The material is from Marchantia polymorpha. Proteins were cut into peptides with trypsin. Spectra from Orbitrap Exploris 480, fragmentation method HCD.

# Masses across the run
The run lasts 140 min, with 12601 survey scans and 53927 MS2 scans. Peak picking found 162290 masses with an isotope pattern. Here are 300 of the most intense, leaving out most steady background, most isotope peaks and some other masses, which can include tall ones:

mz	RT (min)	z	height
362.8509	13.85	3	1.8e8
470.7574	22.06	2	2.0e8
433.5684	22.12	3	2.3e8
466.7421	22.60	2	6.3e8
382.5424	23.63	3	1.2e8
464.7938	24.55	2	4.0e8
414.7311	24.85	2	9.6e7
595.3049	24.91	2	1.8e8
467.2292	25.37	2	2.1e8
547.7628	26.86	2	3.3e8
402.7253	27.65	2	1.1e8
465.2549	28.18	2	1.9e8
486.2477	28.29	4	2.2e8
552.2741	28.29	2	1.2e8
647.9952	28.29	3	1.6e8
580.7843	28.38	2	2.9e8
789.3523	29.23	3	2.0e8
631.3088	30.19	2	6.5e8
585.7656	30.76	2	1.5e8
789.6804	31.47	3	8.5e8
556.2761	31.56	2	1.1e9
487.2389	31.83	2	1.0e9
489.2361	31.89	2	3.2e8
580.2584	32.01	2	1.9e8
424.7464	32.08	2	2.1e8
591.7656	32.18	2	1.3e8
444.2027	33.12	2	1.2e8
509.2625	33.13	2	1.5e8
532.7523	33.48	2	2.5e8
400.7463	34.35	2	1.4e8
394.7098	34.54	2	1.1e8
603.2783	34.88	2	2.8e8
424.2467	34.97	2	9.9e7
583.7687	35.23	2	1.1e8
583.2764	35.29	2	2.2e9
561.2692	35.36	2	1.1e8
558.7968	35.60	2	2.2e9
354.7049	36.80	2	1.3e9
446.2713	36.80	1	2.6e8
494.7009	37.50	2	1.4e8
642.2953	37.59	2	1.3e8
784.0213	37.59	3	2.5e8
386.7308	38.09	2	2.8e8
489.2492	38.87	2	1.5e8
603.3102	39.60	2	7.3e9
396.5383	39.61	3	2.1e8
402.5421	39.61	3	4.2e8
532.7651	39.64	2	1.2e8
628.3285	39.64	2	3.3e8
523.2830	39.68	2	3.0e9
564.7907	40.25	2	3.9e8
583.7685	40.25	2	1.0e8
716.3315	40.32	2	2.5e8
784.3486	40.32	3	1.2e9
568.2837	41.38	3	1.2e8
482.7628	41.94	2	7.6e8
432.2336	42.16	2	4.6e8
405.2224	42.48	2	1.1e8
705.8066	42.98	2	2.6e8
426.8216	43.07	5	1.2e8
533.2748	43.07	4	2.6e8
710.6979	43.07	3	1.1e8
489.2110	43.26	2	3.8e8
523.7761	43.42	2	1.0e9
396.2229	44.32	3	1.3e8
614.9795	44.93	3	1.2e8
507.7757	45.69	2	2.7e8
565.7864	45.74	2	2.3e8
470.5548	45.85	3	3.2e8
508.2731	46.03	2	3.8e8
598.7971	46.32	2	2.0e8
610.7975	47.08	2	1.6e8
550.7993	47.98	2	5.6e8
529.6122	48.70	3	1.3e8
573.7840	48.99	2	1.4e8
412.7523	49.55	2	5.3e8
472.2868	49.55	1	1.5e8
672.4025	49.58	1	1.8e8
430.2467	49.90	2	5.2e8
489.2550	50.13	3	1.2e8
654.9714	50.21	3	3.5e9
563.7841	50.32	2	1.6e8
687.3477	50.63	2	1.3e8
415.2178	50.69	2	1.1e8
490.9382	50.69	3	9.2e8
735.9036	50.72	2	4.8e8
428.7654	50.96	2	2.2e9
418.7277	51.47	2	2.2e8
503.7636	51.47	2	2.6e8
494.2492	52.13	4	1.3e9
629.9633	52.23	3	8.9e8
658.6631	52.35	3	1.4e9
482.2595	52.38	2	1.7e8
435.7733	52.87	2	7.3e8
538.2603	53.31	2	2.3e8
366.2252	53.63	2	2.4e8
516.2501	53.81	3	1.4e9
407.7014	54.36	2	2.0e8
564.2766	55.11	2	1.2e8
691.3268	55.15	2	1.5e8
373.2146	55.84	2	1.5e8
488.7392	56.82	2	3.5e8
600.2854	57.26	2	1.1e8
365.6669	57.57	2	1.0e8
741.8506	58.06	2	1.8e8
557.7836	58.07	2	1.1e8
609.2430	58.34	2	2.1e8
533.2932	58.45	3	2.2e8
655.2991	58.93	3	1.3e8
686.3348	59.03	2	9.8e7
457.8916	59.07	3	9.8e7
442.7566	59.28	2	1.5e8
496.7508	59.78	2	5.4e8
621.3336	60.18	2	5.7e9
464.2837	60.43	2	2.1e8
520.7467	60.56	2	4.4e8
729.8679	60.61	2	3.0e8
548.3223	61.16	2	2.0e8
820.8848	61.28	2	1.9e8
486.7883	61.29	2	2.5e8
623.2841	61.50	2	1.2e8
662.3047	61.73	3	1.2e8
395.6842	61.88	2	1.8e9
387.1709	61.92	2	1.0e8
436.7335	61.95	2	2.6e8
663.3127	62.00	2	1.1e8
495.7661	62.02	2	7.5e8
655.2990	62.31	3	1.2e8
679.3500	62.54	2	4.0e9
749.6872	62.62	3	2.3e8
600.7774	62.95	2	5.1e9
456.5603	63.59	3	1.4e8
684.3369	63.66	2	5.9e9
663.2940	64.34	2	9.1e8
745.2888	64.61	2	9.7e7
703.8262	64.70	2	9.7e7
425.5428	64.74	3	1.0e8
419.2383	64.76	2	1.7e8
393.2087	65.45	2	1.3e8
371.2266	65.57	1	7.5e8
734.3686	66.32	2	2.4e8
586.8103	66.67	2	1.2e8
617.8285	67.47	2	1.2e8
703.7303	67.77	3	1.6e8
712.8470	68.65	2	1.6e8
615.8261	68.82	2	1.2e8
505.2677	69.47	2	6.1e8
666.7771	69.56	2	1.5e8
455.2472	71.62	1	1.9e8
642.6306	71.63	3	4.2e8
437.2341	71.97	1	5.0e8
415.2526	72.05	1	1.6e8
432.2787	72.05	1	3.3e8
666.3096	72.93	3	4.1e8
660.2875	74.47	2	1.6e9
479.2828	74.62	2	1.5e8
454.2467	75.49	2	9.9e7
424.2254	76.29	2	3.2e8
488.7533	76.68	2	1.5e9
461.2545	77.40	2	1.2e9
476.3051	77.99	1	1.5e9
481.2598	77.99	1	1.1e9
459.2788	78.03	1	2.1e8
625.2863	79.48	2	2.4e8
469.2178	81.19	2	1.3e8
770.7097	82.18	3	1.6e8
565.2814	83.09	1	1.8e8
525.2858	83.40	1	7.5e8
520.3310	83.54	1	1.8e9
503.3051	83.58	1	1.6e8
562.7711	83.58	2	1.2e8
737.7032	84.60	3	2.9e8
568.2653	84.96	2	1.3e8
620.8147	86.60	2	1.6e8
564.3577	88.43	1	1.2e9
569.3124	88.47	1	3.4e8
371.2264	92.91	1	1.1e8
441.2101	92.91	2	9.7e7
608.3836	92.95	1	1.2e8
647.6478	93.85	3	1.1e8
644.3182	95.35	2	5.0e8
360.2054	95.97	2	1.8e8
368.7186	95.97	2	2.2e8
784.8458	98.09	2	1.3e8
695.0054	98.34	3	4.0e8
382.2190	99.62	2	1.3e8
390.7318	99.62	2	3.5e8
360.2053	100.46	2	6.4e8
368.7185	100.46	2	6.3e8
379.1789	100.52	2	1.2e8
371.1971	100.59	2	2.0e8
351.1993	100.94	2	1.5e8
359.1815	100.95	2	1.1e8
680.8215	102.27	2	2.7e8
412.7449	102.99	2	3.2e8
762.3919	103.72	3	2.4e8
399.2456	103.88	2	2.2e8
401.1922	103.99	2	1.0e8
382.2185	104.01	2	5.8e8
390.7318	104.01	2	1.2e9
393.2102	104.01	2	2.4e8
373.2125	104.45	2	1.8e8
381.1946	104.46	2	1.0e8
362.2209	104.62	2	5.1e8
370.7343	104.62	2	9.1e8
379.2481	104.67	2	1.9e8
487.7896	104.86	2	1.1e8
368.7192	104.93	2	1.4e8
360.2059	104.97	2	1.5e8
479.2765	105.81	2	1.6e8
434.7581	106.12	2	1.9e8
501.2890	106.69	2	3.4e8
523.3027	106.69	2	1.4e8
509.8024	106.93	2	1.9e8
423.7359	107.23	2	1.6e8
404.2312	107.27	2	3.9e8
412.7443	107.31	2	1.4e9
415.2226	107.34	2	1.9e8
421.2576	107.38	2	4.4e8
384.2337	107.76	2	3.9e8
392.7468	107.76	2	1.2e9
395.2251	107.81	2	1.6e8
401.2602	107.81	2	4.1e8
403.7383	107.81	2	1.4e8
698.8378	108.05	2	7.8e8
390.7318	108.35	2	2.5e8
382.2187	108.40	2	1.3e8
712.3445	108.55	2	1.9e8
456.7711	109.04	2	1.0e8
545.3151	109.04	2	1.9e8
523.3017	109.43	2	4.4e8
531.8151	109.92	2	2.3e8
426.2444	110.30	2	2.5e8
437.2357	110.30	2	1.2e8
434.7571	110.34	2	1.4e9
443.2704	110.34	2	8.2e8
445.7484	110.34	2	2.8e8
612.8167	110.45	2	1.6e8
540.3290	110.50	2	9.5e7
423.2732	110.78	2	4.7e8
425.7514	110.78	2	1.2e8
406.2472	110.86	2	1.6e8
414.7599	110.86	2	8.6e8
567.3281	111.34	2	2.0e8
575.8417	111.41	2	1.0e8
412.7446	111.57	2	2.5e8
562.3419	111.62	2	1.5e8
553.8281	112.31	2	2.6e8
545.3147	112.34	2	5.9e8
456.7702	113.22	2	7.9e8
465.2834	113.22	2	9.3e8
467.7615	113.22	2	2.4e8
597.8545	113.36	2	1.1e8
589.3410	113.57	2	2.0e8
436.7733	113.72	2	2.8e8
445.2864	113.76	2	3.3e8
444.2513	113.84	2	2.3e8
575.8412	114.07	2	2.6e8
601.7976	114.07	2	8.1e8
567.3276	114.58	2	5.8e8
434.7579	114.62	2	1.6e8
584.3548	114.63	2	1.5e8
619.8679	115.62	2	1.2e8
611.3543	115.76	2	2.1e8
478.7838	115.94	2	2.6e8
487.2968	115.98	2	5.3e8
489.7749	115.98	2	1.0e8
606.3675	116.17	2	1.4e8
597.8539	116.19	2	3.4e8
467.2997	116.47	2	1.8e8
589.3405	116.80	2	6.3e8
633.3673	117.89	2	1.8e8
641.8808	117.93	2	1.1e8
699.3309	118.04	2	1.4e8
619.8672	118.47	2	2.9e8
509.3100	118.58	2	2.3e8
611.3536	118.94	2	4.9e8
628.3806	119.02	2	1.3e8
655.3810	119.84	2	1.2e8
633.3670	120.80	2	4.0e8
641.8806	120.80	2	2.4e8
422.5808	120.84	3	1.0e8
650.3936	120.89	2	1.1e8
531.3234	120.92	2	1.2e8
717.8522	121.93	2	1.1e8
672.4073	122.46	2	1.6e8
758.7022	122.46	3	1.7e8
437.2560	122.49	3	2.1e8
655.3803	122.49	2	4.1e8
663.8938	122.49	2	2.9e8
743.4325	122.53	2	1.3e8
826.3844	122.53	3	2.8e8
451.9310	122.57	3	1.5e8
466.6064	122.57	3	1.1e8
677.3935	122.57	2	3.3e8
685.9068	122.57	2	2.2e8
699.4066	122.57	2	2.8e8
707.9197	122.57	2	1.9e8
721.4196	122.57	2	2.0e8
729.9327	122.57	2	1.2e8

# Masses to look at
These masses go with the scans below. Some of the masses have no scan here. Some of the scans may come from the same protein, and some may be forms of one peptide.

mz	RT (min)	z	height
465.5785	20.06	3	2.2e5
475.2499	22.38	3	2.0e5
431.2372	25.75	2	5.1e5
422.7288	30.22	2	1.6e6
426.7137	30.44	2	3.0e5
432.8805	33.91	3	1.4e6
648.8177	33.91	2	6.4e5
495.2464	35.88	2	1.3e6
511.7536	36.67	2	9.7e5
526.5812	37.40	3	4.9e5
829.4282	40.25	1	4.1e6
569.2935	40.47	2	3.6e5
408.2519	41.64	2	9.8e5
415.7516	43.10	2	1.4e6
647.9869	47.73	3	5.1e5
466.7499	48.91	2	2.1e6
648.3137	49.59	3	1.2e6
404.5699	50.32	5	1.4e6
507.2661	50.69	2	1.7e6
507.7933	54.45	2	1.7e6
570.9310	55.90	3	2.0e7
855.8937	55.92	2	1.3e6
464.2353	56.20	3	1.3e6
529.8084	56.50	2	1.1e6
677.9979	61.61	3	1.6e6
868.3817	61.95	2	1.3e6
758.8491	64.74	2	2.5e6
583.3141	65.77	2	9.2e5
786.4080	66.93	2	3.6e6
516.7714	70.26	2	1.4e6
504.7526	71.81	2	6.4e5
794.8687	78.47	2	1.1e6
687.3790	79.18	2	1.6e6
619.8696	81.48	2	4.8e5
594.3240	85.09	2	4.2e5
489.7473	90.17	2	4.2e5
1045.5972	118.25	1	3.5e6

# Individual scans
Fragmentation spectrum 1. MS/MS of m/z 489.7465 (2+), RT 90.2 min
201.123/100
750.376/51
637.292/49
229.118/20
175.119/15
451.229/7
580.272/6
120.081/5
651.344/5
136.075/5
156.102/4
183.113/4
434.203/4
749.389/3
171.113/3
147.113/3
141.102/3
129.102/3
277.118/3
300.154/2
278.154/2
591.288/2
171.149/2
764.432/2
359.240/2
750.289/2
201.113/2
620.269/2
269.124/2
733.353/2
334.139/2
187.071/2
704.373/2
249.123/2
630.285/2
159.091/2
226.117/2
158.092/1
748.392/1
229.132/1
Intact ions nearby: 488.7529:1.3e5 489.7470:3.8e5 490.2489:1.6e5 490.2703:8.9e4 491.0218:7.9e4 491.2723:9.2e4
Ion assignments:
- 175.119: y1
- 451.229: y3
- 580.272: y4
- 637.292: y5
- 750.376: y6
- 229.118: b2
- 158.092: y1-NH3
- 434.203: y3-NH3
- 620.269: y5-NH3
- 733.353: y6-NH3
- 201.123: a2
- 171.113: int. LG
- 187.071: int. GE
- 249.123: int. EF-CO
- 277.118: int. EF
- 300.154: int. LGE
- 334.139: int. GEF
- 120.081: imm. F
Best hit: DILGEFER
Estimated confidence: 99%
Alternatives: nothing close
Source protein: ATP synthase delta chain, chloroplastic (Mp_6g06680, A0AAF6BP87)

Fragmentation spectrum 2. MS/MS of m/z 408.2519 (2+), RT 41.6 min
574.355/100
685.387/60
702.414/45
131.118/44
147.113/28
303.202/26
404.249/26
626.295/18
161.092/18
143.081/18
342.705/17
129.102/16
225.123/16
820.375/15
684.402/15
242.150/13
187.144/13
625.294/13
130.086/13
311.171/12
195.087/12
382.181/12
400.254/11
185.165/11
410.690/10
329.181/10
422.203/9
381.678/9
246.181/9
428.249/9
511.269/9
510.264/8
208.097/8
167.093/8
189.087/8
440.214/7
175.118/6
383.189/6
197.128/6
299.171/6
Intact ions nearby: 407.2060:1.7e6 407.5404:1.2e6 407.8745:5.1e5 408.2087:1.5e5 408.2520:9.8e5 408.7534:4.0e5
Ion assignments:
- 147.113: y1
- 246.181: y2
- 303.202: y3
- 404.249: y4
- 574.355: y6
- 702.414: y7
- 242.150: b2
- 299.171: b3
- 129.102: y1-H2O
- 130.086: y1-NH3
- 684.402: y7-H2O
- 685.387: y7-NH3
- 342.705: y7-H2O^2
- 225.123: b2-NH3
- 329.181: int. GLTG
Best hit: IQGLTGVK
Estimated confidence: 99%
Alternatives: nothing close
Source protein: ATP synthase delta chain, chloroplastic (Mp_6g06680, A0AAF6BP87)

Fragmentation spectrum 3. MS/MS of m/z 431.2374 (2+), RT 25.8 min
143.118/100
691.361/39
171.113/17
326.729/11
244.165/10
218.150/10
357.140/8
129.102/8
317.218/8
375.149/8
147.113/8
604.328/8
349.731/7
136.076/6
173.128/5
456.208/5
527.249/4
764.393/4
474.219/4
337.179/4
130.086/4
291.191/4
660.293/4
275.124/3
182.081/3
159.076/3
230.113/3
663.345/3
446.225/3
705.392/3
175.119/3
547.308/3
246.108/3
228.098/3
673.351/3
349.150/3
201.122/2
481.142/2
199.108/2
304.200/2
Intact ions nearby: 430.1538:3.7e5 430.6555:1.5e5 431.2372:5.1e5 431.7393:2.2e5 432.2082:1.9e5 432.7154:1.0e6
Ion assignments:
- 147.113: y1
- 218.150: y2
- 317.218: y3
- 547.308: y5
- 604.328: y6
- 691.361: y7
- 171.113: b2
- 129.102: y1-H2O
- 130.086: y1-NH3
- 201.122: y2-NH3
- 673.351: y7-H2O
- 337.179: y7-H2O^2
- 527.249: b6-H2O
- 143.118: a2
- 159.076: int. GT
- 228.098: int. SGT-H2O
- 246.108: int. SGT
- 375.149: int. SGTE
Best hit: GISGTEVAK
Estimated confidence: 99%
Alternatives: nothing close
Source protein: Calcium-transporting ATPase (AXG93_4492s1310, A0A176W5D5)

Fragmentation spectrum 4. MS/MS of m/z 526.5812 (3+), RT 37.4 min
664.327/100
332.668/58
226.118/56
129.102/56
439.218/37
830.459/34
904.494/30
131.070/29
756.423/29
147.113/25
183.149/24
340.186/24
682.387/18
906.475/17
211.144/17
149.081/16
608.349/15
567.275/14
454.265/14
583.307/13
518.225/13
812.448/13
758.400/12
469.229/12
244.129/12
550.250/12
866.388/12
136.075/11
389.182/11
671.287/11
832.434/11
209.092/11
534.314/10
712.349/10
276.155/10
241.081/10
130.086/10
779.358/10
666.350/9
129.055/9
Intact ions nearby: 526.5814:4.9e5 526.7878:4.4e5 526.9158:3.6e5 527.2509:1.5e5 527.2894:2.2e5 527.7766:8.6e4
Ion assignments:
- 147.113: y1
- 276.155: y2
- 439.218: y3
- 567.275: y4
- 664.327: y5
- 332.668: y5^2
- 779.358: y6
- 866.388: y7
- 244.129: b2
- 454.265: b4
- 583.307: b5
- 712.349: b6
- 129.102: y1-H2O
- 130.086: y1-NH3
- 550.250: y4-NH3
- 226.118: b2-H2O
- 183.149: int. PL-CO
- 211.144: int. PL
- 340.186: int. PLE
- 389.182: int. PQY
- 469.229: int. PLEE
- 518.225: int. PQYE
- 671.287: int. PLEESD
- 136.075: imm. Y
Best hit: DKPLEESDPQYEK
Estimated confidence: 99%
Alternatives: nothing close
Source protein: PX domain-containing protein (AXG93_2145s1210, A0A176W022)

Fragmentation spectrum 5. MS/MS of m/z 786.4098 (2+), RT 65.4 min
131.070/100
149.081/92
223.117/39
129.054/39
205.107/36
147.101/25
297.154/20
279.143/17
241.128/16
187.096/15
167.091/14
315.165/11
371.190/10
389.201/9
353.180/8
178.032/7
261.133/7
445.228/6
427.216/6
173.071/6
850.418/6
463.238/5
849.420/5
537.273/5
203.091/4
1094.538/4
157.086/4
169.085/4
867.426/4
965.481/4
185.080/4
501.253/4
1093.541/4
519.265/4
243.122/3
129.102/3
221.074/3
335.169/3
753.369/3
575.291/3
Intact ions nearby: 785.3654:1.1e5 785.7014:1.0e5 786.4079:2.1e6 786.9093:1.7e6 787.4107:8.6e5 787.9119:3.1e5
Ion assignments: no assignments
Best hit: no reliable match

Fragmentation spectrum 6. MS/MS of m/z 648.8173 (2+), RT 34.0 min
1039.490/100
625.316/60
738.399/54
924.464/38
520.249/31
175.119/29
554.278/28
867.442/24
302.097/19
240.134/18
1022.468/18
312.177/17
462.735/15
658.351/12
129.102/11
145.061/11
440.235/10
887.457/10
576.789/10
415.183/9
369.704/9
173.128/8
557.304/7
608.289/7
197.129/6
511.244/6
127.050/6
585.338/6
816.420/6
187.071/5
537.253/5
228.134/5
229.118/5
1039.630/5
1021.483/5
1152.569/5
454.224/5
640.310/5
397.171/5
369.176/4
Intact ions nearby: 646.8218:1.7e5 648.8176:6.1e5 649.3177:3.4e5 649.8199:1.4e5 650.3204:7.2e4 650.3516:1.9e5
Ion assignments:
- 175.119: y1
- 312.177: y2
- 440.235: y3
- 554.278: y4
- 625.316: y5
- 738.399: y6
- 369.704: y6^2
- 867.442: y7
- 924.464: y8
- 462.735: y8^2
- 1039.490: y9
- 520.249: y9^2
- 1152.569: y10
- 576.789: y10^2
- 145.061: b2
- 537.253: y4-NH3
- 608.289: y5-NH3
- 454.224: y8-NH3^2
- 1021.483: y9-H2O
- 1022.468: y9-NH3
- 511.244: y9-H2O^2
- 127.050: b2-H2O
- 240.134: b3-H2O
- 640.310: precursor-NH3^2
- 187.071: int. GE
- 229.118: int. LN[Deamidated]
- 302.097: int. N[Deamidated]GE
- 415.183: int. LN[Deamidated]GE
Best hit: GSLN[Deamidated]GELANQHR
Estimated confidence: 99%
Alternatives: nothing close
Source protein: Calcium-transporting ATPase (AXG93_4492s1310, A0A176W5D5)

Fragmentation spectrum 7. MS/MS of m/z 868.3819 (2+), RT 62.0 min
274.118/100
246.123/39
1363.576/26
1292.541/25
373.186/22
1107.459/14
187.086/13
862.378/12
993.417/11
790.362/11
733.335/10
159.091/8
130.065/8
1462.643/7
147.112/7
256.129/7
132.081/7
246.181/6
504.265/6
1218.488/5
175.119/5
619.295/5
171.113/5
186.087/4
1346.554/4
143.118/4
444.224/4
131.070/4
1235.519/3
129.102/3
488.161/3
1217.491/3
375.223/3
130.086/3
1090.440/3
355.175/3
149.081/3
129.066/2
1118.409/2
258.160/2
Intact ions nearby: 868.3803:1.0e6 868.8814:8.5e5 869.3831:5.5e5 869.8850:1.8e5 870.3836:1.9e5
Ion assignments:
- 147.112: y1
- 246.181: y2
- 375.223: y3
- 504.265: y4
- 619.295: y5
- 733.335: y6
- 862.378: y7
- 993.417: y8
- 1107.459: y9
- 1235.519: y10
- 1292.541: y11
- 1363.576: y12
- 1462.643: y13
- 274.118: b2
- 373.186: b3
- 444.224: b4
- 129.102: y1-H2O
- 130.086: y1-NH3
- 1090.440: y9-NH3
- 1218.488: y10-NH3
- 1346.554: y12-NH3
- 355.175: b3-H2O
- 246.123: a2
- 129.066: int. AG
- 143.118: int. VA-CO
- 171.113: int. VA
- 186.087: int. GQ
- 488.161: int. ENDE
- 159.091: imm. W
Best hit: SWVAGQNMENDEEVK
Estimated confidence: 99%
Alternatives: nothing close
Source protein: Calcium-transporting ATPase (AXG93_4492s1310, A0A176W5D5)

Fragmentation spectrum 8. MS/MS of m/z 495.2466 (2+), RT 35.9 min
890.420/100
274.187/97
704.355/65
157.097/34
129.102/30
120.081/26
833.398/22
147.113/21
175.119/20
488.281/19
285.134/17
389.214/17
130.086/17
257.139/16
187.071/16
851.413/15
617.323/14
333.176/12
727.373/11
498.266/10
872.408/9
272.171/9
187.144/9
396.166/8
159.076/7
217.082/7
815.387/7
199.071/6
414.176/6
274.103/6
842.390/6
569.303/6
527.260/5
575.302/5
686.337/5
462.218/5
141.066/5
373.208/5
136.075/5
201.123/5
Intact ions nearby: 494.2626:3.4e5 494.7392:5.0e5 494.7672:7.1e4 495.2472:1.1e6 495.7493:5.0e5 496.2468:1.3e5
Ion assignments:
- 175.119: y1
- 274.187: y2
- 389.214: y3
- 488.281: y4
- 617.323: y5
- 704.355: y6
- 833.398: y7
- 890.420: y8
- 157.097: b2
- 872.408: y8-H2O
- 129.102: a2
- 159.076: int. GE-CO
- 187.071: int. GE
- 199.071: int. ES-H2O
- 217.082: int. ES
- 274.103: int. GES
Best hit: VGESEVDVR
Estimated confidence: 99%
Alternatives: nothing close
Source protein: PX domain-containing protein (AXG93_2145s1210, A0A176W022)

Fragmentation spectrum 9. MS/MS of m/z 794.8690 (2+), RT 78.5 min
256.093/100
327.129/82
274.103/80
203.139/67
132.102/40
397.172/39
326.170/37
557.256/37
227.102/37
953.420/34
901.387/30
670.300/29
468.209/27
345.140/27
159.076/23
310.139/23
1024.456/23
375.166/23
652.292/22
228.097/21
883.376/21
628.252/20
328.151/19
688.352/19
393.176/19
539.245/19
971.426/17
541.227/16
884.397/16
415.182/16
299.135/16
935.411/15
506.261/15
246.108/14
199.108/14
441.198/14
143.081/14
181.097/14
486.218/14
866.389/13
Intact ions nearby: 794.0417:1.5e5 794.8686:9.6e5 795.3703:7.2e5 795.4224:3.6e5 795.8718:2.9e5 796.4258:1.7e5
Ion assignments:
- 132.102: y1
- 203.139: y2
- 688.352: y7
- 274.103: b3
- 345.140: b4
- 670.300: b7
- 901.387: b10
- 256.093: b3-H2O
- 327.129: b4-H2O
- 652.292: b7-H2O
- 883.376: b10-H2O
- 246.108: a3
- 143.081: int. AA
- 159.076: int. GT
- 181.097: int. PT-H2O
- 199.108: int. PT
- 227.102: int. PE
- 310.139: int. PTE-H2O
- 326.170: int. PEV
- 328.151: int. PTE
- 415.182: int. SPTE
- 486.218: int. PTESA
- 557.256: int. PEVSGS
Best hit: DGTAPEVSGSPTESAAL
Estimated confidence: 90%
Alternatives: nothing close
Source protein: Calcium-transporting ATPase (AXG93_4492s1310, A0A176W5D5)

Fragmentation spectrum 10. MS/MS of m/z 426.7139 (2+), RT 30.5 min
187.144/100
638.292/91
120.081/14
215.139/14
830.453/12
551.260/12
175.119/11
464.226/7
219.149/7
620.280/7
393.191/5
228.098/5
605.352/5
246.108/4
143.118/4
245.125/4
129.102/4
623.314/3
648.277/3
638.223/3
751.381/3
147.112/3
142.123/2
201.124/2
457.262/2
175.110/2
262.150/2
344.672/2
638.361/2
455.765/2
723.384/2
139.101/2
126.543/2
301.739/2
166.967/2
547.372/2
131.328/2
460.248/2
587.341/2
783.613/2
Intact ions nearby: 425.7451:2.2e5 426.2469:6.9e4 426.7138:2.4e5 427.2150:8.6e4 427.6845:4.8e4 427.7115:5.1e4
Ion assignments:
- 175.119: y1
- 262.150: y2
- 393.191: y3
- 464.226: y4
- 551.260: y5
- 638.292: y6
- 751.381: y7
- 215.139: b2
- 245.125: y2-NH3
- 620.280: y6-H2O
- 187.144: a2
- 201.124: int. LS
- 228.098: int. SSA-H2O
- 246.108: int. SSA
Best hit: TLSSAMSR
Estimated confidence: 99%
Alternatives: nothing close
Source protein: Calcium-transporting ATPase (AXG93_4492s1310, A0A176W5D5)

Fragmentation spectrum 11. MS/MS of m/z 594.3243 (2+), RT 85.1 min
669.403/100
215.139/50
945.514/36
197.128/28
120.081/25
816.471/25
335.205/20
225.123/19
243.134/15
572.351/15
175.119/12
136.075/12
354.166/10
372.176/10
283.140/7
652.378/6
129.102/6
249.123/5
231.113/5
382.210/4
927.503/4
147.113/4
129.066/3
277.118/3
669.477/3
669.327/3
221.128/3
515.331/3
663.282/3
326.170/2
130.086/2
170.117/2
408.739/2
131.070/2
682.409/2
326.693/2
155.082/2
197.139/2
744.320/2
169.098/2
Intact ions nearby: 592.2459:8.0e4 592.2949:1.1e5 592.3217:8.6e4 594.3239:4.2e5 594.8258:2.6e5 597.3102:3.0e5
Ion assignments:
- 175.119: y1
- 515.331: y4
- 572.351: y5
- 669.403: y6
- 335.205: y6^2
- 816.471: y7
- 408.739: y7^2
- 945.514: y8
- 243.134: b2
- 372.176: b3
- 652.378: y6-NH3
- 326.693: y6-NH3^2
- 927.503: y8-H2O
- 225.123: b2-H2O
- 354.166: b3-H2O
- 215.139: a2
- 155.082: int. PG
- 249.123: int. EF-CO
- 277.118: int. EF
- 283.140: int. PGQ
- 382.210: int. PGQV
- 120.081: imm. F
Best hit: EIEFPGQVLR
Estimated confidence: 99%
Alternatives: nothing close
Source protein: 23 kDa subunit of oxygen evolving system of photosystem II (AXG93_509s1070, A0A176WBP4)

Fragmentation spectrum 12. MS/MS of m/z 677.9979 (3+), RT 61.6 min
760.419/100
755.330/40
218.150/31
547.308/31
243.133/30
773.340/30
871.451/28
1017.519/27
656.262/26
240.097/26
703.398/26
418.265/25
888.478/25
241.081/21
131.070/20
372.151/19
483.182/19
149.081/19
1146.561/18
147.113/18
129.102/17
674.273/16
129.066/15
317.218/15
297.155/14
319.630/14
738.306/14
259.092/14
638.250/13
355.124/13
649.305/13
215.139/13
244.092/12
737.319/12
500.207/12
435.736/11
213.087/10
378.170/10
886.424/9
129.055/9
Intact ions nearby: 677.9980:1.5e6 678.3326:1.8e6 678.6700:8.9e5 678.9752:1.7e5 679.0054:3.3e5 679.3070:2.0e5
Ion assignments:
- 147.113: y1
- 218.150: y2
- 317.218: y3
- 418.265: y4
- 547.308: y5
- 703.398: y7
- 760.419: y8
- 888.478: y9
- 1017.519: y10
- 1146.561: y11
- 244.092: b2
- 372.151: b3
- 500.207: b4
- 674.273: b6
- 773.340: b7
- 886.424: b8
- 129.102: y1-H2O
- 871.451: y9-NH3
- 435.736: y9-H2O^2
- 355.124: b3-NH3
- 483.182: b4-NH3
- 656.262: b6-H2O
- 755.330: b7-H2O
- 215.139: int. LE-CO
- 241.081: int. EE-H2O
- 243.133: int. LE
- 259.092: int. EE
Best hit: QDQQSSVLEEQGGVETVAK
Estimated confidence: 99%
Alternatives: nothing close
Source protein: Calcium-transporting ATPase (AXG93_4492s1310, A0A176W5D5)

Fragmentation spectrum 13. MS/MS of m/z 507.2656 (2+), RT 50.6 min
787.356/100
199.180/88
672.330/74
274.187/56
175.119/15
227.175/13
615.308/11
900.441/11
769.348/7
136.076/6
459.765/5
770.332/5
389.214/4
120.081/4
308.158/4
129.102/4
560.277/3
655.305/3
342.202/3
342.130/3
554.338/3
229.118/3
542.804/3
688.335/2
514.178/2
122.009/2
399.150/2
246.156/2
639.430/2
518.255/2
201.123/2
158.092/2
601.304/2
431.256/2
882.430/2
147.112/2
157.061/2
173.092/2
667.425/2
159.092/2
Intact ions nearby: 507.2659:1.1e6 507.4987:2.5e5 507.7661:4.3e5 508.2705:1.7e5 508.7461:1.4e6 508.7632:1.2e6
Ion assignments:
- 175.119: y1
- 274.187: y2
- 389.214: y3
- 518.255: y4
- 615.308: y5
- 308.158: y5^2
- 672.330: y6
- 787.356: y7
- 900.441: y8
- 227.175: b2
- 342.202: b3
- 158.092: y1-NH3
- 655.305: y6-NH3
- 769.348: y7-H2O
- 770.332: y7-NH3
- 882.430: y8-H2O
- 199.180: a2
- 201.123: int. ID-CO
- 229.118: int. ID
- 342.130: int. PED
- 399.150: int. DGPE
Best hit: LIDGPEDVR
Estimated confidence: 99%
Alternatives: nothing close
Source protein: RING-type E3 ubiquitin transferase (AXG93_4876s1120, A0A176WDT8)

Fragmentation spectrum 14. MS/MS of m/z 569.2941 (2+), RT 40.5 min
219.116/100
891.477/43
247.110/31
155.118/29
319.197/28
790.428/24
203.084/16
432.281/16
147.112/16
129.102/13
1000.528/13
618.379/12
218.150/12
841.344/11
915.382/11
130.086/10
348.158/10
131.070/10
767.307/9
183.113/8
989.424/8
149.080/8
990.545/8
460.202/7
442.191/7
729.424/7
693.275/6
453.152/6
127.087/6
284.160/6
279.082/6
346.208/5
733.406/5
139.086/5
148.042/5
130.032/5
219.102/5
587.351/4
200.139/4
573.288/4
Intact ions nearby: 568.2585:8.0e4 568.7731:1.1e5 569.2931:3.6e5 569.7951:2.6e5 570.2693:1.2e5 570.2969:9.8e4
Ion assignments:
- 147.112: y1
- 218.150: y2
- 319.197: y3
- 432.281: y4
- 618.379: y6
- 733.406: y7
- 790.428: y8
- 891.477: y9
- 990.545: y10
- 247.110: b2
- 348.158: b3
- 129.102: y1-H2O
- 130.086: y1-NH3
- 200.139: y2-H2O
- 183.113: b2-CH4SO
- 284.160: b3-CH4SO
- 219.116: a2
Best hit: M[Oxidation]VTGDSVITAK
Estimated confidence: 99%
Alternatives: nothing close
Source protein: Calcium-transporting ATPase (AXG93_4492s1310, A0A176W5D5)

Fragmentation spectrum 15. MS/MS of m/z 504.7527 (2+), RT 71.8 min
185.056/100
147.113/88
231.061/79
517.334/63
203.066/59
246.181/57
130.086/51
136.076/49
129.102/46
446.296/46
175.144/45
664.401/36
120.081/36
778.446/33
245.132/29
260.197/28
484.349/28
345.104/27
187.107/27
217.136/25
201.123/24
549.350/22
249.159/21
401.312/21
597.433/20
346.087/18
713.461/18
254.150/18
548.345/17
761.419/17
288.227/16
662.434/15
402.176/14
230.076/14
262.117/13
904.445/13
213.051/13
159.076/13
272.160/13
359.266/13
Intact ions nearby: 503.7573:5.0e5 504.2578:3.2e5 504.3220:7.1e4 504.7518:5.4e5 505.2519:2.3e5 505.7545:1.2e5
Ion assignments:
- 147.113: y1
- 246.181: y2
- 359.266: y3
- 446.296: y4
- 517.334: y5
- 664.401: y6
- 778.446: y7
- 231.061: b2
- 345.104: b3
- 129.102: y1-H2O
- 130.086: y1-NH3
- 761.419: y7-NH3
- 213.051: b2-H2O
- 203.066: a2
- 159.076: int. AS
- 201.123: int. SI
- 230.076: int. DN
- 254.150: int. ASI-H2O
- 262.117: int. NF
- 272.160: int. ASI
- 120.081: imm. F
Best hit: DDNFASIVK
Estimated confidence: 99%
Alternatives: nothing close
Source protein: Calcium-transporting ATPase (AXG93_4492s1310, A0A176W5D5)

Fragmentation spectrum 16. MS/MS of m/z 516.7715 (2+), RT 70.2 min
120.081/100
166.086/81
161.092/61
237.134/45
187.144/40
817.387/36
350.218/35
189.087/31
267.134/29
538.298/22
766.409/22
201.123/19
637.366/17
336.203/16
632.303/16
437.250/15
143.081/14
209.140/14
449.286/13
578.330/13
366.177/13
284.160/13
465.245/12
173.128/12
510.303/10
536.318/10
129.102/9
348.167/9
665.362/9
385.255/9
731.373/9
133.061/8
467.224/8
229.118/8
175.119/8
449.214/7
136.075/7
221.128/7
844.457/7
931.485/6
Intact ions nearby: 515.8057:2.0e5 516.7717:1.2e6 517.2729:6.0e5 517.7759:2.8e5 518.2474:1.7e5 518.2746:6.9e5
Ion assignments:
- 166.086: y1
- 267.134: y2
- 632.303: y5
- 731.373: y6
- 844.457: y7
- 931.485: y8
- 189.087: b2
- 538.298: b5
- 637.366: b6
- 766.409: b7
- 284.160: b3-H2O
- 161.092: a2
- 510.303: a5
- 173.128: int. SI-CO
- 201.123: int. SI
- 209.140: int. VH-CO
- 229.118: int. VE
- 237.134: int. VH
- 336.203: int. VHV
- 348.167: int. HVE-H2O
- 350.218: int. IVH
- 366.177: int. HVE
- 437.250: int. SIVH
- 449.286: int. IVHV
- 465.245: int. VHVE
- 467.224: int. HVET
- 120.081: imm. F
Best hit: TSIVHVETF
Estimated confidence: 99%
Alternatives: nothing close
Source protein: Calcium-transporting ATPase (AXG93_4492s1310, A0A176W5D5)

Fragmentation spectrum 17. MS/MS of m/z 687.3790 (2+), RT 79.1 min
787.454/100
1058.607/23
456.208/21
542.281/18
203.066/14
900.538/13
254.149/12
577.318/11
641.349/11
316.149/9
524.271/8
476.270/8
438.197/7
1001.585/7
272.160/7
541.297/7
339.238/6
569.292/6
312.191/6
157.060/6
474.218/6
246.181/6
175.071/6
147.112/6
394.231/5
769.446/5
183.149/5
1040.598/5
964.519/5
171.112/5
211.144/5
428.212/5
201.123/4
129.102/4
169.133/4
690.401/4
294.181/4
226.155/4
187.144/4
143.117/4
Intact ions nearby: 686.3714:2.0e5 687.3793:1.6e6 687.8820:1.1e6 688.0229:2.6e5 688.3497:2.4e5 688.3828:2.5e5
Ion assignments:
- 147.112: y1
- 246.181: y2
- 476.270: y4
- 577.318: y5
- 690.401: y6
- 787.454: y7
- 394.231: y7^2
- 900.538: y8
- 1001.585: y9
- 1058.607: y10
- 203.066: b2
- 316.149: b3
- 474.218: b5
- 129.102: y1-H2O
- 769.446: y7-H2O
- 1040.598: y10-H2O
- 456.208: b5-H2O
- 569.292: b6-H2O
- 175.071: a2
- 143.117: int. LG-CO
- 171.112: int. LG
- 183.149: int. IP-CO
- 211.144: int. IP
- 254.149: int. LGT-H2O
- 272.160: int. LGT
- 294.181: int. TIP-H2O
- 312.191: int. TIP
- 542.281: int. PLTTE
- 641.349: int. PLTTEV
Best hit: SDLGTIPLTTEVK
Estimated confidence: 99%
Alternatives: nothing close
Source protein: RING-type E3 ubiquitin transferase (AXG93_4876s1120, A0A176WDT8)

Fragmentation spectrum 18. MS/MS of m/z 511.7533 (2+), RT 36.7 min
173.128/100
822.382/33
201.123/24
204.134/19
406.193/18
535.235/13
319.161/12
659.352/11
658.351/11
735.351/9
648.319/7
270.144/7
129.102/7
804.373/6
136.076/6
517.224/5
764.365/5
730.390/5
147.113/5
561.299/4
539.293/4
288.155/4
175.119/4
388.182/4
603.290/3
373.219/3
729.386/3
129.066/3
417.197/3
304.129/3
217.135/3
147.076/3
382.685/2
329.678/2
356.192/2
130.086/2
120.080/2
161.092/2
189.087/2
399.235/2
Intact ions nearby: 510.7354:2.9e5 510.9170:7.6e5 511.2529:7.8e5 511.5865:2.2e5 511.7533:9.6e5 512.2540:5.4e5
Ion assignments:
- 147.113: y1
- 204.134: y2
- 319.161: y3
- 406.193: y4
- 535.235: y5
- 648.319: y6
- 735.351: y7
- 822.382: y8
- 201.123: b2
- 288.155: b3
- 129.102: y1-H2O
- 130.086: y1-NH3
- 388.182: y4-H2O
- 517.224: y5-H2O
- 804.373: y8-H2O
- 270.144: b3-H2O
- 173.128: a2
- 417.197: int. SSIE
Best hit: SLSSIESN[Deamidated]GK
Estimated confidence: 99%
Alternatives: nothing close
Source protein: RING-type E3 ubiquitin transferase (AXG93_4876s1120, A0A176WDT8)

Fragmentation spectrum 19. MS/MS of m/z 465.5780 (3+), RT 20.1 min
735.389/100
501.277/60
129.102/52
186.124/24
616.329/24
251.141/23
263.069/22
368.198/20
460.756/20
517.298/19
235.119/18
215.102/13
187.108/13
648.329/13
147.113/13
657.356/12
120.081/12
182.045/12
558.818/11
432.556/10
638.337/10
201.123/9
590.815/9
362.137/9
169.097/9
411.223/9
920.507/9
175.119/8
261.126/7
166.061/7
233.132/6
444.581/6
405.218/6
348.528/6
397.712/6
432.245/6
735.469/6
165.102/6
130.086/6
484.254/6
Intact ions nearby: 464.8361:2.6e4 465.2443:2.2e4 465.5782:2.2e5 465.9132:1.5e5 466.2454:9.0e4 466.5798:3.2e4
Ion assignments:
- 175.119: y1
- 501.277: y4
- 251.141: y4^2
- 638.337: y5
- 735.389: y6
- 368.198: y6^2
- 432.245: y7^2
- 920.507: y8
- 460.756: y8^2
- 517.298: y9^2
- 590.815: y10^2
- 648.329: y11^2
- 432.556: y11^3
- 215.102: b2
- 362.137: b3
- 484.254: y4-NH3
- 558.818: y10-CH4SO^2
- 616.329: y11-CH4SO^2
- 411.223: b4-CH4SO
- 187.108: a2
- 186.124: int. GK
- 233.132: int. M[Oxidation]L-CO
- 235.119: int. PH
- 261.126: int. M[Oxidation]L
- 263.069: int. DM[Oxidation]
Best hit: VDM[Oxidation]LGKPHPQTR
Estimated confidence: 99%
Alternatives: nothing close
Source protein: RING-type E3 ubiquitin transferase (AXG93_4876s1120, A0A176WDT8)

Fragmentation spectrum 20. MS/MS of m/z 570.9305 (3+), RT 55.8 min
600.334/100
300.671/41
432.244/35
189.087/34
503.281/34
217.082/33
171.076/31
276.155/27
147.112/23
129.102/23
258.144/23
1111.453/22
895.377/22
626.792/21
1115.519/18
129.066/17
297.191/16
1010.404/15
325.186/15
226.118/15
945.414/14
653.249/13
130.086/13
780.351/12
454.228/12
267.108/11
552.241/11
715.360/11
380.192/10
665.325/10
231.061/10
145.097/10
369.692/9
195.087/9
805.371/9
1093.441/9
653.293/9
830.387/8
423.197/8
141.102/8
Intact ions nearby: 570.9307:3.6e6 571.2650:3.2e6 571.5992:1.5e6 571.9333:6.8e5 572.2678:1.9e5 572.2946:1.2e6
Ion assignments:
- 147.112: y1
- 276.155: y2
- 432.244: y4
- 503.281: y5
- 600.334: y6
- 300.671: y6^2
- 715.360: y7
- 830.387: y8
- 945.414: y9
- 1115.519: y11
- 626.792: y12^2
- 805.371: y15^2
- 217.082: b2
- 653.293: b6
- 1111.453: b10
- 129.102: y1-H2O
- 130.086: y1-NH3
- 258.144: y2-H2O
- 1093.441: b10-H2O
- 189.087: a2
- 129.066: int. AG
- 195.087: int. HG
- 226.118: int. PAG
- 231.061: int. DD
- 267.108: int. EH
- 325.186: int. PAGV
- 380.192: int. LEH
- 423.197: int. HGID
- 454.228: int. PAGVE
Best hit: TDLEHGIDDDPAGVEK
Estimated confidence: 99%
Alternatives: nothing close
Source protein: Calcium-transporting ATPase (AXG93_4492s1310, A0A176W5D5)

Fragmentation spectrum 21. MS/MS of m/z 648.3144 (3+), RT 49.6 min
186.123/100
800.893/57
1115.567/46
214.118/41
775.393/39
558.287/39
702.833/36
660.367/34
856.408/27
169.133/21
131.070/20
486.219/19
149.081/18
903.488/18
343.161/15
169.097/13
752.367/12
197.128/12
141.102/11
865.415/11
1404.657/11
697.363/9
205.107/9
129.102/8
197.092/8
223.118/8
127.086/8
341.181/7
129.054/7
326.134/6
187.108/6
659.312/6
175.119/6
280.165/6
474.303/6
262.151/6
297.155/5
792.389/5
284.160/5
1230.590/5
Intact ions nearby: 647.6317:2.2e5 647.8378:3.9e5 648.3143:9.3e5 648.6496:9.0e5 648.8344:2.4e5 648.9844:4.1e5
Ion assignments:
- 175.119: y1
- 262.151: y2
- 474.303: y4
- 660.367: y6
- 775.393: y7
- 903.488: y8
- 1115.567: y10
- 558.287: y10^2
- 1230.590: y11
- 659.312: y12^2
- 1404.657: y13
- 702.833: y13^2
- 752.367: y14^2
- 800.893: y15^2
- 865.415: y16^2
- 214.118: b2
- 343.161: b3
- 856.408: y16-H2O^2
- 197.092: b2-NH3
- 326.134: b3-NH3
- 186.123: a2
- 169.097: int. VS-H2O
- 169.133: int. PV-CO
- 187.108: int. VS
- 197.128: int. PV
- 284.160: int. PVS
- 341.181: int. PDK
- 486.219: int. PVSSD
Best hit: NVEPVSSDPDKN[Deamidated]GELVSR
Estimated confidence: 99%
Alternatives: nothing close
Source protein: Calcium-transporting ATPase (AXG93_4492s1310, A0A176W5D5)

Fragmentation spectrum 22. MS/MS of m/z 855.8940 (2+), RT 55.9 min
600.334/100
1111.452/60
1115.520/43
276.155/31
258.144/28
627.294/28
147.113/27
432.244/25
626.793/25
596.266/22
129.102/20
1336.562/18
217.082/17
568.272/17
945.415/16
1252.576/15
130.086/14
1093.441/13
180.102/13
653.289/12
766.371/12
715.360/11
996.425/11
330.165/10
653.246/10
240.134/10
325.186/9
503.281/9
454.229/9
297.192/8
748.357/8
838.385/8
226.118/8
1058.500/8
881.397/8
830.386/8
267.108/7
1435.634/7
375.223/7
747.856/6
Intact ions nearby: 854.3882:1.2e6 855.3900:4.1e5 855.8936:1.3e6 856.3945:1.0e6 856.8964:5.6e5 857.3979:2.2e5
The same neutral mass as scan 20, at another charge and at about the same time. Recurring here: scan 20's y4, y5, y6, y7, y8, y9, y11 and y12^2.
Ion assignments:
- 147.113: y1
- 276.155: y2
- 375.223: y3
- 432.244: y4
- 503.281: y5
- 600.334: y6
- 715.360: y7
- 830.386: y8
- 945.415: y9
- 1058.500: y10
- 1115.520: y11
- 1252.576: y12
- 626.793: y12^2
- 747.856: y14^2
- 217.082: b2
- 330.165: b3
- 596.266: b5
- 653.289: b6
- 766.371: b7
- 881.397: b8
- 996.425: b9
- 1111.452: b10
- 1336.562: b13
- 1435.634: b14
- 129.102: y1-H2O
- 130.086: y1-NH3
- 258.144: y2-H2O
- 748.357: b7-H2O
- 1093.441: b10-H2O
- 568.272: a5
- 226.118: int. PAG
- 267.108: int. EH
- 325.186: int. PAGV
- 454.229: int. PAGVE
- 627.294: y12^2 M+1
Best hit: TDLEHGIDDDPAGVEK
Estimated confidence: 99%
Alternatives: nothing close
Source protein: Calcium-transporting ATPase (AXG93_4492s1310, A0A176W5D5)

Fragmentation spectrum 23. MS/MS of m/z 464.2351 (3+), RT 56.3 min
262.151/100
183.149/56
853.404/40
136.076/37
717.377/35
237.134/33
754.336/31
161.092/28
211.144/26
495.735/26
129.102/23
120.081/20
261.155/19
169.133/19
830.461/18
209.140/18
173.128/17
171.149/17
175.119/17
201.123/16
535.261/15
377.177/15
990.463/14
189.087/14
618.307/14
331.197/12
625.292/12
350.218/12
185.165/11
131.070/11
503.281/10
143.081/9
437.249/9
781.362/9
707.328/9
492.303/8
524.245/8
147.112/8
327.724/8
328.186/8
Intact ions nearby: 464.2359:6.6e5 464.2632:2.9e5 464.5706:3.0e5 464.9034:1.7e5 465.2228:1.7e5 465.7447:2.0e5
Against scan 16, this peptide measures about 358.16 Da heavier. The peaks in common include scan 16's b2. Moved by the same mass: that scan's y1 to 524.245 (y4 here), y2 to 625.292 (y5 here), y5 to 990.463 (y8 here).
Ion assignments:
- 175.119: y1
- 262.151: y2
- 377.177: y3
- 524.245: y4
- 625.292: y5
- 754.336: y6
- 853.404: y7
- 990.463: y8
- 495.735: y8^2
- 189.087: b2
- 161.092: a2
- 350.218: int. IVH
- 437.249: int. SIVH
- 120.081: imm. F
Best hit: TSIVHVETFN[Deamidated]SR
Estimated confidence: 99%
Alternatives: nothing close
Source protein: Calcium-transporting ATPase (AXG93_4492s1310, A0A176W5D5)

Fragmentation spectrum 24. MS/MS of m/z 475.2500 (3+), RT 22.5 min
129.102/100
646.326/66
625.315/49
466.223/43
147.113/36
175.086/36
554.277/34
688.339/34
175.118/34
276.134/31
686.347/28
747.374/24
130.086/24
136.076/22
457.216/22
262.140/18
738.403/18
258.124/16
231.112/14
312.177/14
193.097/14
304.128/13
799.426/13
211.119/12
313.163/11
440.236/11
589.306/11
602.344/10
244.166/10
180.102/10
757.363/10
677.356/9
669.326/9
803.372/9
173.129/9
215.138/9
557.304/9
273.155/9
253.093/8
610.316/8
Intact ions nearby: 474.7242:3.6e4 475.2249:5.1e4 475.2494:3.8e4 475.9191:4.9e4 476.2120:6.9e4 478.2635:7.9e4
Against scan 6, the neutral mass is about 127.11 Da heavier. Recurring here: that scan's y1, y2, y3, y4, y5 and y6.
Ion assignments:
- 175.118: y1
- 312.177: y2
- 440.236: y3
- 554.277: y4
- 625.315: y5
- 313.163: y5^2
- 738.403: y6
- 273.155: b3
- 557.304: b6
- 686.347: b7
- 799.426: b8
- 669.326: b7-NH3
Best hit: KGSLNGELANQHR
Estimated confidence: 99%
Alternatives: nothing close
Source protein: Calcium-transporting ATPase (AXG93_4492s1310, A0A176W5D5)

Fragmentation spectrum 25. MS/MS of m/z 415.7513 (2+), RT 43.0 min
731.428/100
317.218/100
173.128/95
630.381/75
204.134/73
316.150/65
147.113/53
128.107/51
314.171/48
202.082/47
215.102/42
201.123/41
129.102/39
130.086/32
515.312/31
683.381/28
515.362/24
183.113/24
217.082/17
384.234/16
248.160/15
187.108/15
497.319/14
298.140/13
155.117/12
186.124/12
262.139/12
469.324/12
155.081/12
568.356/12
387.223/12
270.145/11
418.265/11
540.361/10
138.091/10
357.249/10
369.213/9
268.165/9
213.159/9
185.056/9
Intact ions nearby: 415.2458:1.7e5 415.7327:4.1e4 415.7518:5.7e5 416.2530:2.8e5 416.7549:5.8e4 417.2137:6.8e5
Ion assignments:
- 147.113: y1
- 204.134: y2
- 317.218: y3
- 630.381: y6
- 731.428: y7
- 201.123: b2
- 316.150: b3
- 129.102: y1-H2O
- 130.086: y1-NH3
- 186.124: y2-H2O
- 187.108: y2-NH3
- 183.113: b2-H2O
- 298.140: b3-H2O
- 173.128: a2
- 213.159: int. VL
- 215.102: int. DV
- 217.082: int. TD
- 314.171: int. DVV
Best hit: VTDVVLGK
Estimated confidence: 99%
Alternatives: nothing close
Source protein: PX domain-containing protein (AXG93_2145s1210, A0A176W022)

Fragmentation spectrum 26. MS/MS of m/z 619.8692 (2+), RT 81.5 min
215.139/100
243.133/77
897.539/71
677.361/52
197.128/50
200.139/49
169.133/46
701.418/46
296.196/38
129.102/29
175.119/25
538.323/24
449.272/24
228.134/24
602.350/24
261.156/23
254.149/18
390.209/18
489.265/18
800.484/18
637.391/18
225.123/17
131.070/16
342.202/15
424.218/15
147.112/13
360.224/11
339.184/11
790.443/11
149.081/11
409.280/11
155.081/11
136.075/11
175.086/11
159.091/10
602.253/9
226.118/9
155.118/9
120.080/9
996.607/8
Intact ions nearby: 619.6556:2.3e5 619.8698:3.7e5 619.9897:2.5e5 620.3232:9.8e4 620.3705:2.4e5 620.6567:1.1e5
Ion assignments:
- 147.112: y1
- 261.156: y2
- 360.224: y3
- 489.265: y4
- 602.350: y5
- 701.418: y6
- 800.484: y7
- 897.539: y8
- 449.272: y8^2
- 996.607: y9
- 243.133: b2
- 342.202: b3
- 538.323: b5
- 637.391: b6
- 129.102: y1-H2O
- 225.123: b2-H2O
- 215.139: a2
- 169.133: int. VP-CO
- 197.128: int. VP
- 296.196: int. VPV
- 409.280: int. IVPV
Best hit: EIVPVVIEVNK
Estimated confidence: 99%
Alternatives: nothing close
Source protein: RING-type E3 ubiquitin transferase (AXG93_4876s1120, A0A176WDT8)

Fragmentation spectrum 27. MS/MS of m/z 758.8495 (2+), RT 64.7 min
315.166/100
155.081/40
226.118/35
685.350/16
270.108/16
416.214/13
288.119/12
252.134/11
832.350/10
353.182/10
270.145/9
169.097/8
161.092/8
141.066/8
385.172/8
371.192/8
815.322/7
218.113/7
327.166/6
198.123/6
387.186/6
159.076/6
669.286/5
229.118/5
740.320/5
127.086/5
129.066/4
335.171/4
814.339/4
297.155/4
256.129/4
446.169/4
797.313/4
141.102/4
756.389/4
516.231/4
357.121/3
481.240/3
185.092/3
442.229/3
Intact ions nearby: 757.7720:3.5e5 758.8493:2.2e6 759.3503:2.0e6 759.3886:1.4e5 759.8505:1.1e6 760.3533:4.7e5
Ion assignments:
- 161.092: y2
- 218.113: y3
- 315.166: y4
- 416.214: y5
- 685.350: y8
- 756.389: y9
- 159.076: b2
- 288.119: b3
- 387.186: b4
- 516.231: b5
- 832.350: b8
- 297.155: y4-H2O
- 141.066: b2-H2O
- 270.108: b3-H2O
- 814.339: b8-H2O
- 815.322: b8-NH3
- 127.086: int. PG-CO
- 129.066: int. GA
- 141.102: int. AP-CO
- 155.081: int. PG
- 169.097: int. AP
- 226.118: int. PGA
- 229.118: int. EV
- 252.134: int. PAT-H2O
- 256.129: int. TPG
- 270.145: int. PAT
- 327.166: int. TPGA
- 371.192: int. PATT
- 446.169: int. EMNA
Best hit: GTEVEMNAPATTPGAA
Estimated confidence: 99%
Alternatives: nothing close
Source protein: Calcium-transporting ATPase (AXG93_4492s1310, A0A176W5D5)

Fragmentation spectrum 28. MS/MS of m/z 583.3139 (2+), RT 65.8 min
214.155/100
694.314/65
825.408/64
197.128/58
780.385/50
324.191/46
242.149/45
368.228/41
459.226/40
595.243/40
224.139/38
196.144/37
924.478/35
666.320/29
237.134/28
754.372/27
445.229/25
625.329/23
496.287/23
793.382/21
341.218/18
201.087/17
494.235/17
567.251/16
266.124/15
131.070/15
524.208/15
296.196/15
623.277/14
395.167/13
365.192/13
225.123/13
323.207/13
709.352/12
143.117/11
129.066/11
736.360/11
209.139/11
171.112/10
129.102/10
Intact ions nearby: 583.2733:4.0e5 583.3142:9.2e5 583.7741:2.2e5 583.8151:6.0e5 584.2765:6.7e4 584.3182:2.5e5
Ion assignments:
- 368.228: y3
- 496.287: y5
- 625.329: y6
- 754.372: y7
- 825.408: y8
- 924.478: y9
- 242.149: b2
- 341.218: b3
- 736.360: y7-H2O
- 224.139: b2-H2O
- 225.123: b2-NH3
- 323.207: b3-H2O
- 324.191: b3-NH3
- 709.352: b7-H2O
- 780.385: b8-H2O
- 459.226: b9-H2O^2
- 214.155: a2
- 129.066: int. GA
- 143.117: int. VA-CO
- 171.112: int. VA
- 201.087: int. AE
- 209.139: int. HV-CO
- 237.134: int. HV
- 266.124: int. GAH
- 365.192: int. GAHV
- 395.167: int. EGAH
Best hit: QLVAEEGAHVL
Estimated confidence: 99%
Alternatives: nothing close
Source protein: RING-type E3 ubiquitin transferase (AXG93_4876s1120, A0A176WDT8)

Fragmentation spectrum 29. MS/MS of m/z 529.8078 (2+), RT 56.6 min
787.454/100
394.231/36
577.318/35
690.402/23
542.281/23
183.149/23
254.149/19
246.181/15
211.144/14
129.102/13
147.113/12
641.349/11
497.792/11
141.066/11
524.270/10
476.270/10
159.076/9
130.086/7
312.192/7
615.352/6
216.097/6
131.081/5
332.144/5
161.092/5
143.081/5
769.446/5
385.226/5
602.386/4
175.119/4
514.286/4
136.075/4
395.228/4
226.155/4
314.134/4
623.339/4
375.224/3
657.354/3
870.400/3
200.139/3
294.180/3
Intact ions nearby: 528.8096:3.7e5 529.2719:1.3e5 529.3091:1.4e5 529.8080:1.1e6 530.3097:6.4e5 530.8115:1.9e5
Against scan 17, the neutral mass is about 315.14 Da lighter. The peaks in common include that scan's y1, y2, y4, y5, y6, y7 and y7^2. Moved by the same mass: that scan's b5 to 159.076 (b2 here).
Ion assignments:
- 147.113: y1
- 246.181: y2
- 375.224: y3
- 476.270: y4
- 577.318: y5
- 690.402: y6
- 787.454: y7
- 394.231: y7^2
- 159.076: b2
- 129.102: y1-H2O
- 130.086: y1-NH3
- 769.446: y7-H2O
- 385.226: y7-H2O^2
- 141.066: b2-H2O
- 254.149: b3-H2O
- 131.081: a2
- 183.149: int. IP-CO
- 211.144: int. IP
- 294.180: int. TIP-H2O
- 312.192: int. TIP
- 314.134: int. TTE-H2O
- 332.144: int. TTE
- 542.281: int. PLTTE
- 641.349: int. PLTTEV
Best hit: GTIPLTTEVK
Estimated confidence: 99%
Alternatives: nothing close
Source protein: RING-type E3 ubiquitin transferase (AXG93_4876s1120, A0A176WDT8)

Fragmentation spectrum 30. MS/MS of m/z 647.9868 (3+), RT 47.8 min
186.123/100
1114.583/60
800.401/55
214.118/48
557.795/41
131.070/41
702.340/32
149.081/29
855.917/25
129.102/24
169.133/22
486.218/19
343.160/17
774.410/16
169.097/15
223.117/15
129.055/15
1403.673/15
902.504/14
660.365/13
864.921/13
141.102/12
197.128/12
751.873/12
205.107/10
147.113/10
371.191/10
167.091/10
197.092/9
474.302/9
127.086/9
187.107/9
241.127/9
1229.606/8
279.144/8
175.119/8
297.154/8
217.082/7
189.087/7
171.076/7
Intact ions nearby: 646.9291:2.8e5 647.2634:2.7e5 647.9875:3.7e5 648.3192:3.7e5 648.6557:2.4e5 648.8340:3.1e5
Relative to scan 21, the neutral mass is about 0.98 Da lighter. Recurring here: that scan's b2, b3, y1, y4 and y6. Shifted by that mass, divided by the ion's charge: that scan's y7 to 774.410, y8 to 902.504, y10 to 1114.583, y10^2 to 557.795, y11 to 1229.606.
Ion assignments:
- 175.119: y1
- 474.302: y4
- 660.365: y6
- 774.410: y7
- 902.504: y8
- 1114.583: y10
- 557.795: y10^2
- 1229.606: y11
- 1403.673: y13
- 702.340: y13^2
- 751.873: y14^2
- 800.401: y15^2
- 864.921: y16^2
- 214.118: b2
- 343.160: b3
- 855.917: y16-H2O^2
- 197.092: b2-NH3
- 186.123: a2
- 169.097: int. VS-H2O
- 169.133: int. PV-CO
- 187.107: int. VS
- 197.128: int. PV
- 371.191: int. PVSS
- 486.218: int. PVSSD
Best hit: NVEPVSSDPDKNGELVSR
Estimated confidence: 99%
Alternatives: nothing close
Source protein: Calcium-transporting ATPase (AXG93_4492s1310, A0A176W5D5)

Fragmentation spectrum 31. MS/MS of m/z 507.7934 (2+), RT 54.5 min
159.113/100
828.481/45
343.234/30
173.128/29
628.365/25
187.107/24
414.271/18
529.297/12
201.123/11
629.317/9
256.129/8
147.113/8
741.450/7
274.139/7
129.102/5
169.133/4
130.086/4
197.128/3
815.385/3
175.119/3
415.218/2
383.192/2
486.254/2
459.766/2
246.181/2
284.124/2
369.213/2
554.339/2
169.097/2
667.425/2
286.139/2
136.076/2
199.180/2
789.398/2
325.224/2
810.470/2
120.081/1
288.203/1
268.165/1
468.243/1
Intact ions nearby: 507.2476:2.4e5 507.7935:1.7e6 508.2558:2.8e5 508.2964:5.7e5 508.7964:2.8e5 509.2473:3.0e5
Ion assignments:
- 147.113: y1
- 246.181: y2
- 343.234: y3
- 414.271: y4
- 529.297: y5
- 628.365: y6
- 741.450: y7
- 828.481: y8
- 187.107: b2
- 274.139: b3
- 129.102: y1-H2O
- 130.086: y1-NH3
- 325.224: y3-H2O
- 810.470: y8-H2O
- 169.097: b2-H2O
- 256.129: b3-H2O
- 369.213: b4-H2O
- 159.113: a2
- 169.133: int. PV-CO
- 173.128: int. SI-CO
- 197.128: int. PV
- 201.123: int. SI
- 268.165: int. APV
- 284.124: int. DAP
- 286.139: int. VDA
- 383.192: int. VDAP
- 415.218: int. SIVD
Best hit: SVSIVDAPVK
Estimated confidence: 99%
Alternatives: nothing close
Source protein: 23 kDa subunit of oxygen evolving system of photosystem II (AXG93_509s1070, A0A176WBP4)

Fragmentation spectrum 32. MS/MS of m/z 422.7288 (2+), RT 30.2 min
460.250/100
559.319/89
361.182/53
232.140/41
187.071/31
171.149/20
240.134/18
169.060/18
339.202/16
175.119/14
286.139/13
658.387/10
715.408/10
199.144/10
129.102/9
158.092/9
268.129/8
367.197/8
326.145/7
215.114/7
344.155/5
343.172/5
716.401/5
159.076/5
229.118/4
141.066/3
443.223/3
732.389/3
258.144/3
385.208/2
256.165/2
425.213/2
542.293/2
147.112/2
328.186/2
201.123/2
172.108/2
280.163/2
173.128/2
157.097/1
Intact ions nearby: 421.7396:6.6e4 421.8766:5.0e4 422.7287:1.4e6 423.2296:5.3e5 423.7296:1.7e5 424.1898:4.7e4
Ion assignments:
- 175.119: y1
- 232.140: y2
- 361.182: y3
- 460.250: y4
- 559.319: y5
- 280.163: y5^2
- 658.387: y6
- 715.408: y7
- 187.071: b2
- 286.139: b3
- 385.208: b4
- 158.092: y1-NH3
- 215.114: y2-NH3
- 343.172: y3-H2O
- 344.155: y3-NH3
- 443.223: y4-NH3
- 542.293: y5-NH3
- 169.060: b2-H2O
- 268.129: b3-H2O
- 367.197: b4-H2O
- 159.076: a2
- 258.144: a3
- 129.102: int. GV-CO
- 157.097: int. GV
- 171.149: int. VV-CO
- 199.144: int. VV
- 201.123: int. VE-CO
- 229.118: int. VE
- 256.165: int. GVV
- 328.186: int. VVE
Best hit: EGVVVEGR
Estimated confidence: 99%
Alternatives: nothing close
Source protein: Calcium-transporting ATPase (AXG93_4492s1310, A0A176W5D5)

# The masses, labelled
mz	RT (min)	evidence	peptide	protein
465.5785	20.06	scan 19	VDM[Oxidation]LGKPHPQTR	RING-type E3 ubiquitin transferase (A0A176WDT8)
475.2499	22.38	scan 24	KGSLNGELANQHR	Calcium-transporting ATPase (A0A176W5D5)
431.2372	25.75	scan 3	GISGTEVAK	Calcium-transporting ATPase (A0A176W5D5)
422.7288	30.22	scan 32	EGVVVEGR	Calcium-transporting ATPase (A0A176W5D5)
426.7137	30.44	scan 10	TLSSAMSR	Calcium-transporting ATPase (A0A176W5D5)
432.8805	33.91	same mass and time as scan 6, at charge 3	GSLN[Deamidated]GELANQHR	Calcium-transporting ATPase (A0A176W5D5)
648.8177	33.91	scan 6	GSLN[Deamidated]GELANQHR	Calcium-transporting ATPase (A0A176W5D5)
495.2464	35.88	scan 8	VGESEVDVR	PX domain-containing protein (A0A176W022)
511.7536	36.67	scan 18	SLSSIESN[Deamidated]GK	RING-type E3 ubiquitin transferase (A0A176WDT8)
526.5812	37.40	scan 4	DKPLEESDPQYEK	PX domain-containing protein (A0A176W022)
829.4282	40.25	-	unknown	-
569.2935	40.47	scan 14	M[Oxidation]VTGDSVITAK	Calcium-transporting ATPase (A0A176W5D5)
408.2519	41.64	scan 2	IQGLTGVK	ATP synthase delta chain, chloroplastic (A0AAF6BP87)
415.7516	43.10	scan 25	VTDVVLGK	PX domain-containing protein (A0A176W022)
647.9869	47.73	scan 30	NVEPVSSDPDKNGELVSR	Calcium-transporting ATPase (A0A176W5D5)
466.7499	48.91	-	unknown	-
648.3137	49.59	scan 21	NVEPVSSDPDKN[Deamidated]GELVSR	Calcium-transporting ATPase (A0A176W5D5)
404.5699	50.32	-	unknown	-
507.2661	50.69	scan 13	LIDGPEDVR	RING-type E3 ubiquitin transferase (A0A176WDT8)
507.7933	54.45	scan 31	SVSIVDAPVK	23 kDa subunit of oxygen evolving system of photosystem II (A0A176WBP4)
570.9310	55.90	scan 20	TDLEHGIDDDPAGVEK	Calcium-transporting ATPase (A0A176W5D5)
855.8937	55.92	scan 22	TDLEHGIDDDPAGVEK	Calcium-transporting ATPase (A0A176W5D5)
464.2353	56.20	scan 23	TSIVHVETFN[Deamidated]SR	Calcium-transporting ATPase (A0A176W5D5)
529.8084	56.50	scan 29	GTIPLTTEVK	RING-type E3 ubiquitin transferase (A0A176WDT8)
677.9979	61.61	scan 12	QDQQSSVLEEQGGVETVAK	Calcium-transporting ATPase (A0A176W5D5)
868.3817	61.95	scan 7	SWVAGQNMENDEEVK	Calcium-transporting ATPase (A0A176W5D5)
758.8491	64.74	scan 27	GTEVEMNAPATTPGAA	Calcium-transporting ATPase (A0A176W5D5)
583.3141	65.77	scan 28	QLVAEEGAHVL	RING-type E3 ubiquitin transferase (A0A176WDT8)
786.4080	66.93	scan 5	unknown	-
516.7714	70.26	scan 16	TSIVHVETF	Calcium-transporting ATPase (A0A176W5D5)
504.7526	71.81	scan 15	DDNFASIVK	Calcium-transporting ATPase (A0A176W5D5)
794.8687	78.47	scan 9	DGTAPEVSGSPTESAAL	Calcium-transporting ATPase (A0A176W5D5)
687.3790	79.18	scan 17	SDLGTIPLTTEVK	RING-type E3 ubiquitin transferase (A0A176WDT8)
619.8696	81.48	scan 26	EIVPVVIEVNK	RING-type E3 ubiquitin transferase (A0A176WDT8)
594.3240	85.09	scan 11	EIEFPGQVLR	23 kDa subunit of oxygen evolving system of photosystem II (A0A176WBP4)
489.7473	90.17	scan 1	DILGEFER	ATP synthase delta chain, chloroplastic (A0AAF6BP87)
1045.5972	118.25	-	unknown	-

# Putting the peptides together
- Scans 1 and 2: 2 peptides of ATP synthase delta chain, chloroplastic (Mp_6g06680, A0AAF6BP87). These scans cover residues 235-242 and 273-280 of its 358 residues.
- Scans 3, 6, 7, 9, 10, 12, 14, 15, 16, 20, 21, 22, 23, 24, 27, 30 and 32: 15 peptides of Calcium-transporting ATPase (AXG93_4492s1310, A0A176W5D5). These scans cover residues 67-84, 130-148, 152-167, 491-505, 532-548, 565-576, 703-713, 725-732, 797-805, 814-822, 1073-1080 and 1091-1119 of its 1124 residues.
- Scans 4, 8 and 25: 3 peptides of PX domain-containing protein (AXG93_2145s1210, A0A176W022). These scans cover residues 181-201 and 334-342 of its 439 residues.
- Scans 11 and 31: 2 peptides of 23 kDa subunit of oxygen evolving system of photosystem II (AXG93_509s1070, A0A176WBP4). These scans cover residues 136-145 and 157-166 of its 283 residues.
- Scans 13, 17, 18, 19, 26, 28 and 29: 7 peptides of RING-type E3 ubiquitin transferase (AXG93_4876s1120, A0A176WDT8). These scans cover residues 96-106, 560-568, 573-608 and 617-626 of its 1093 residues.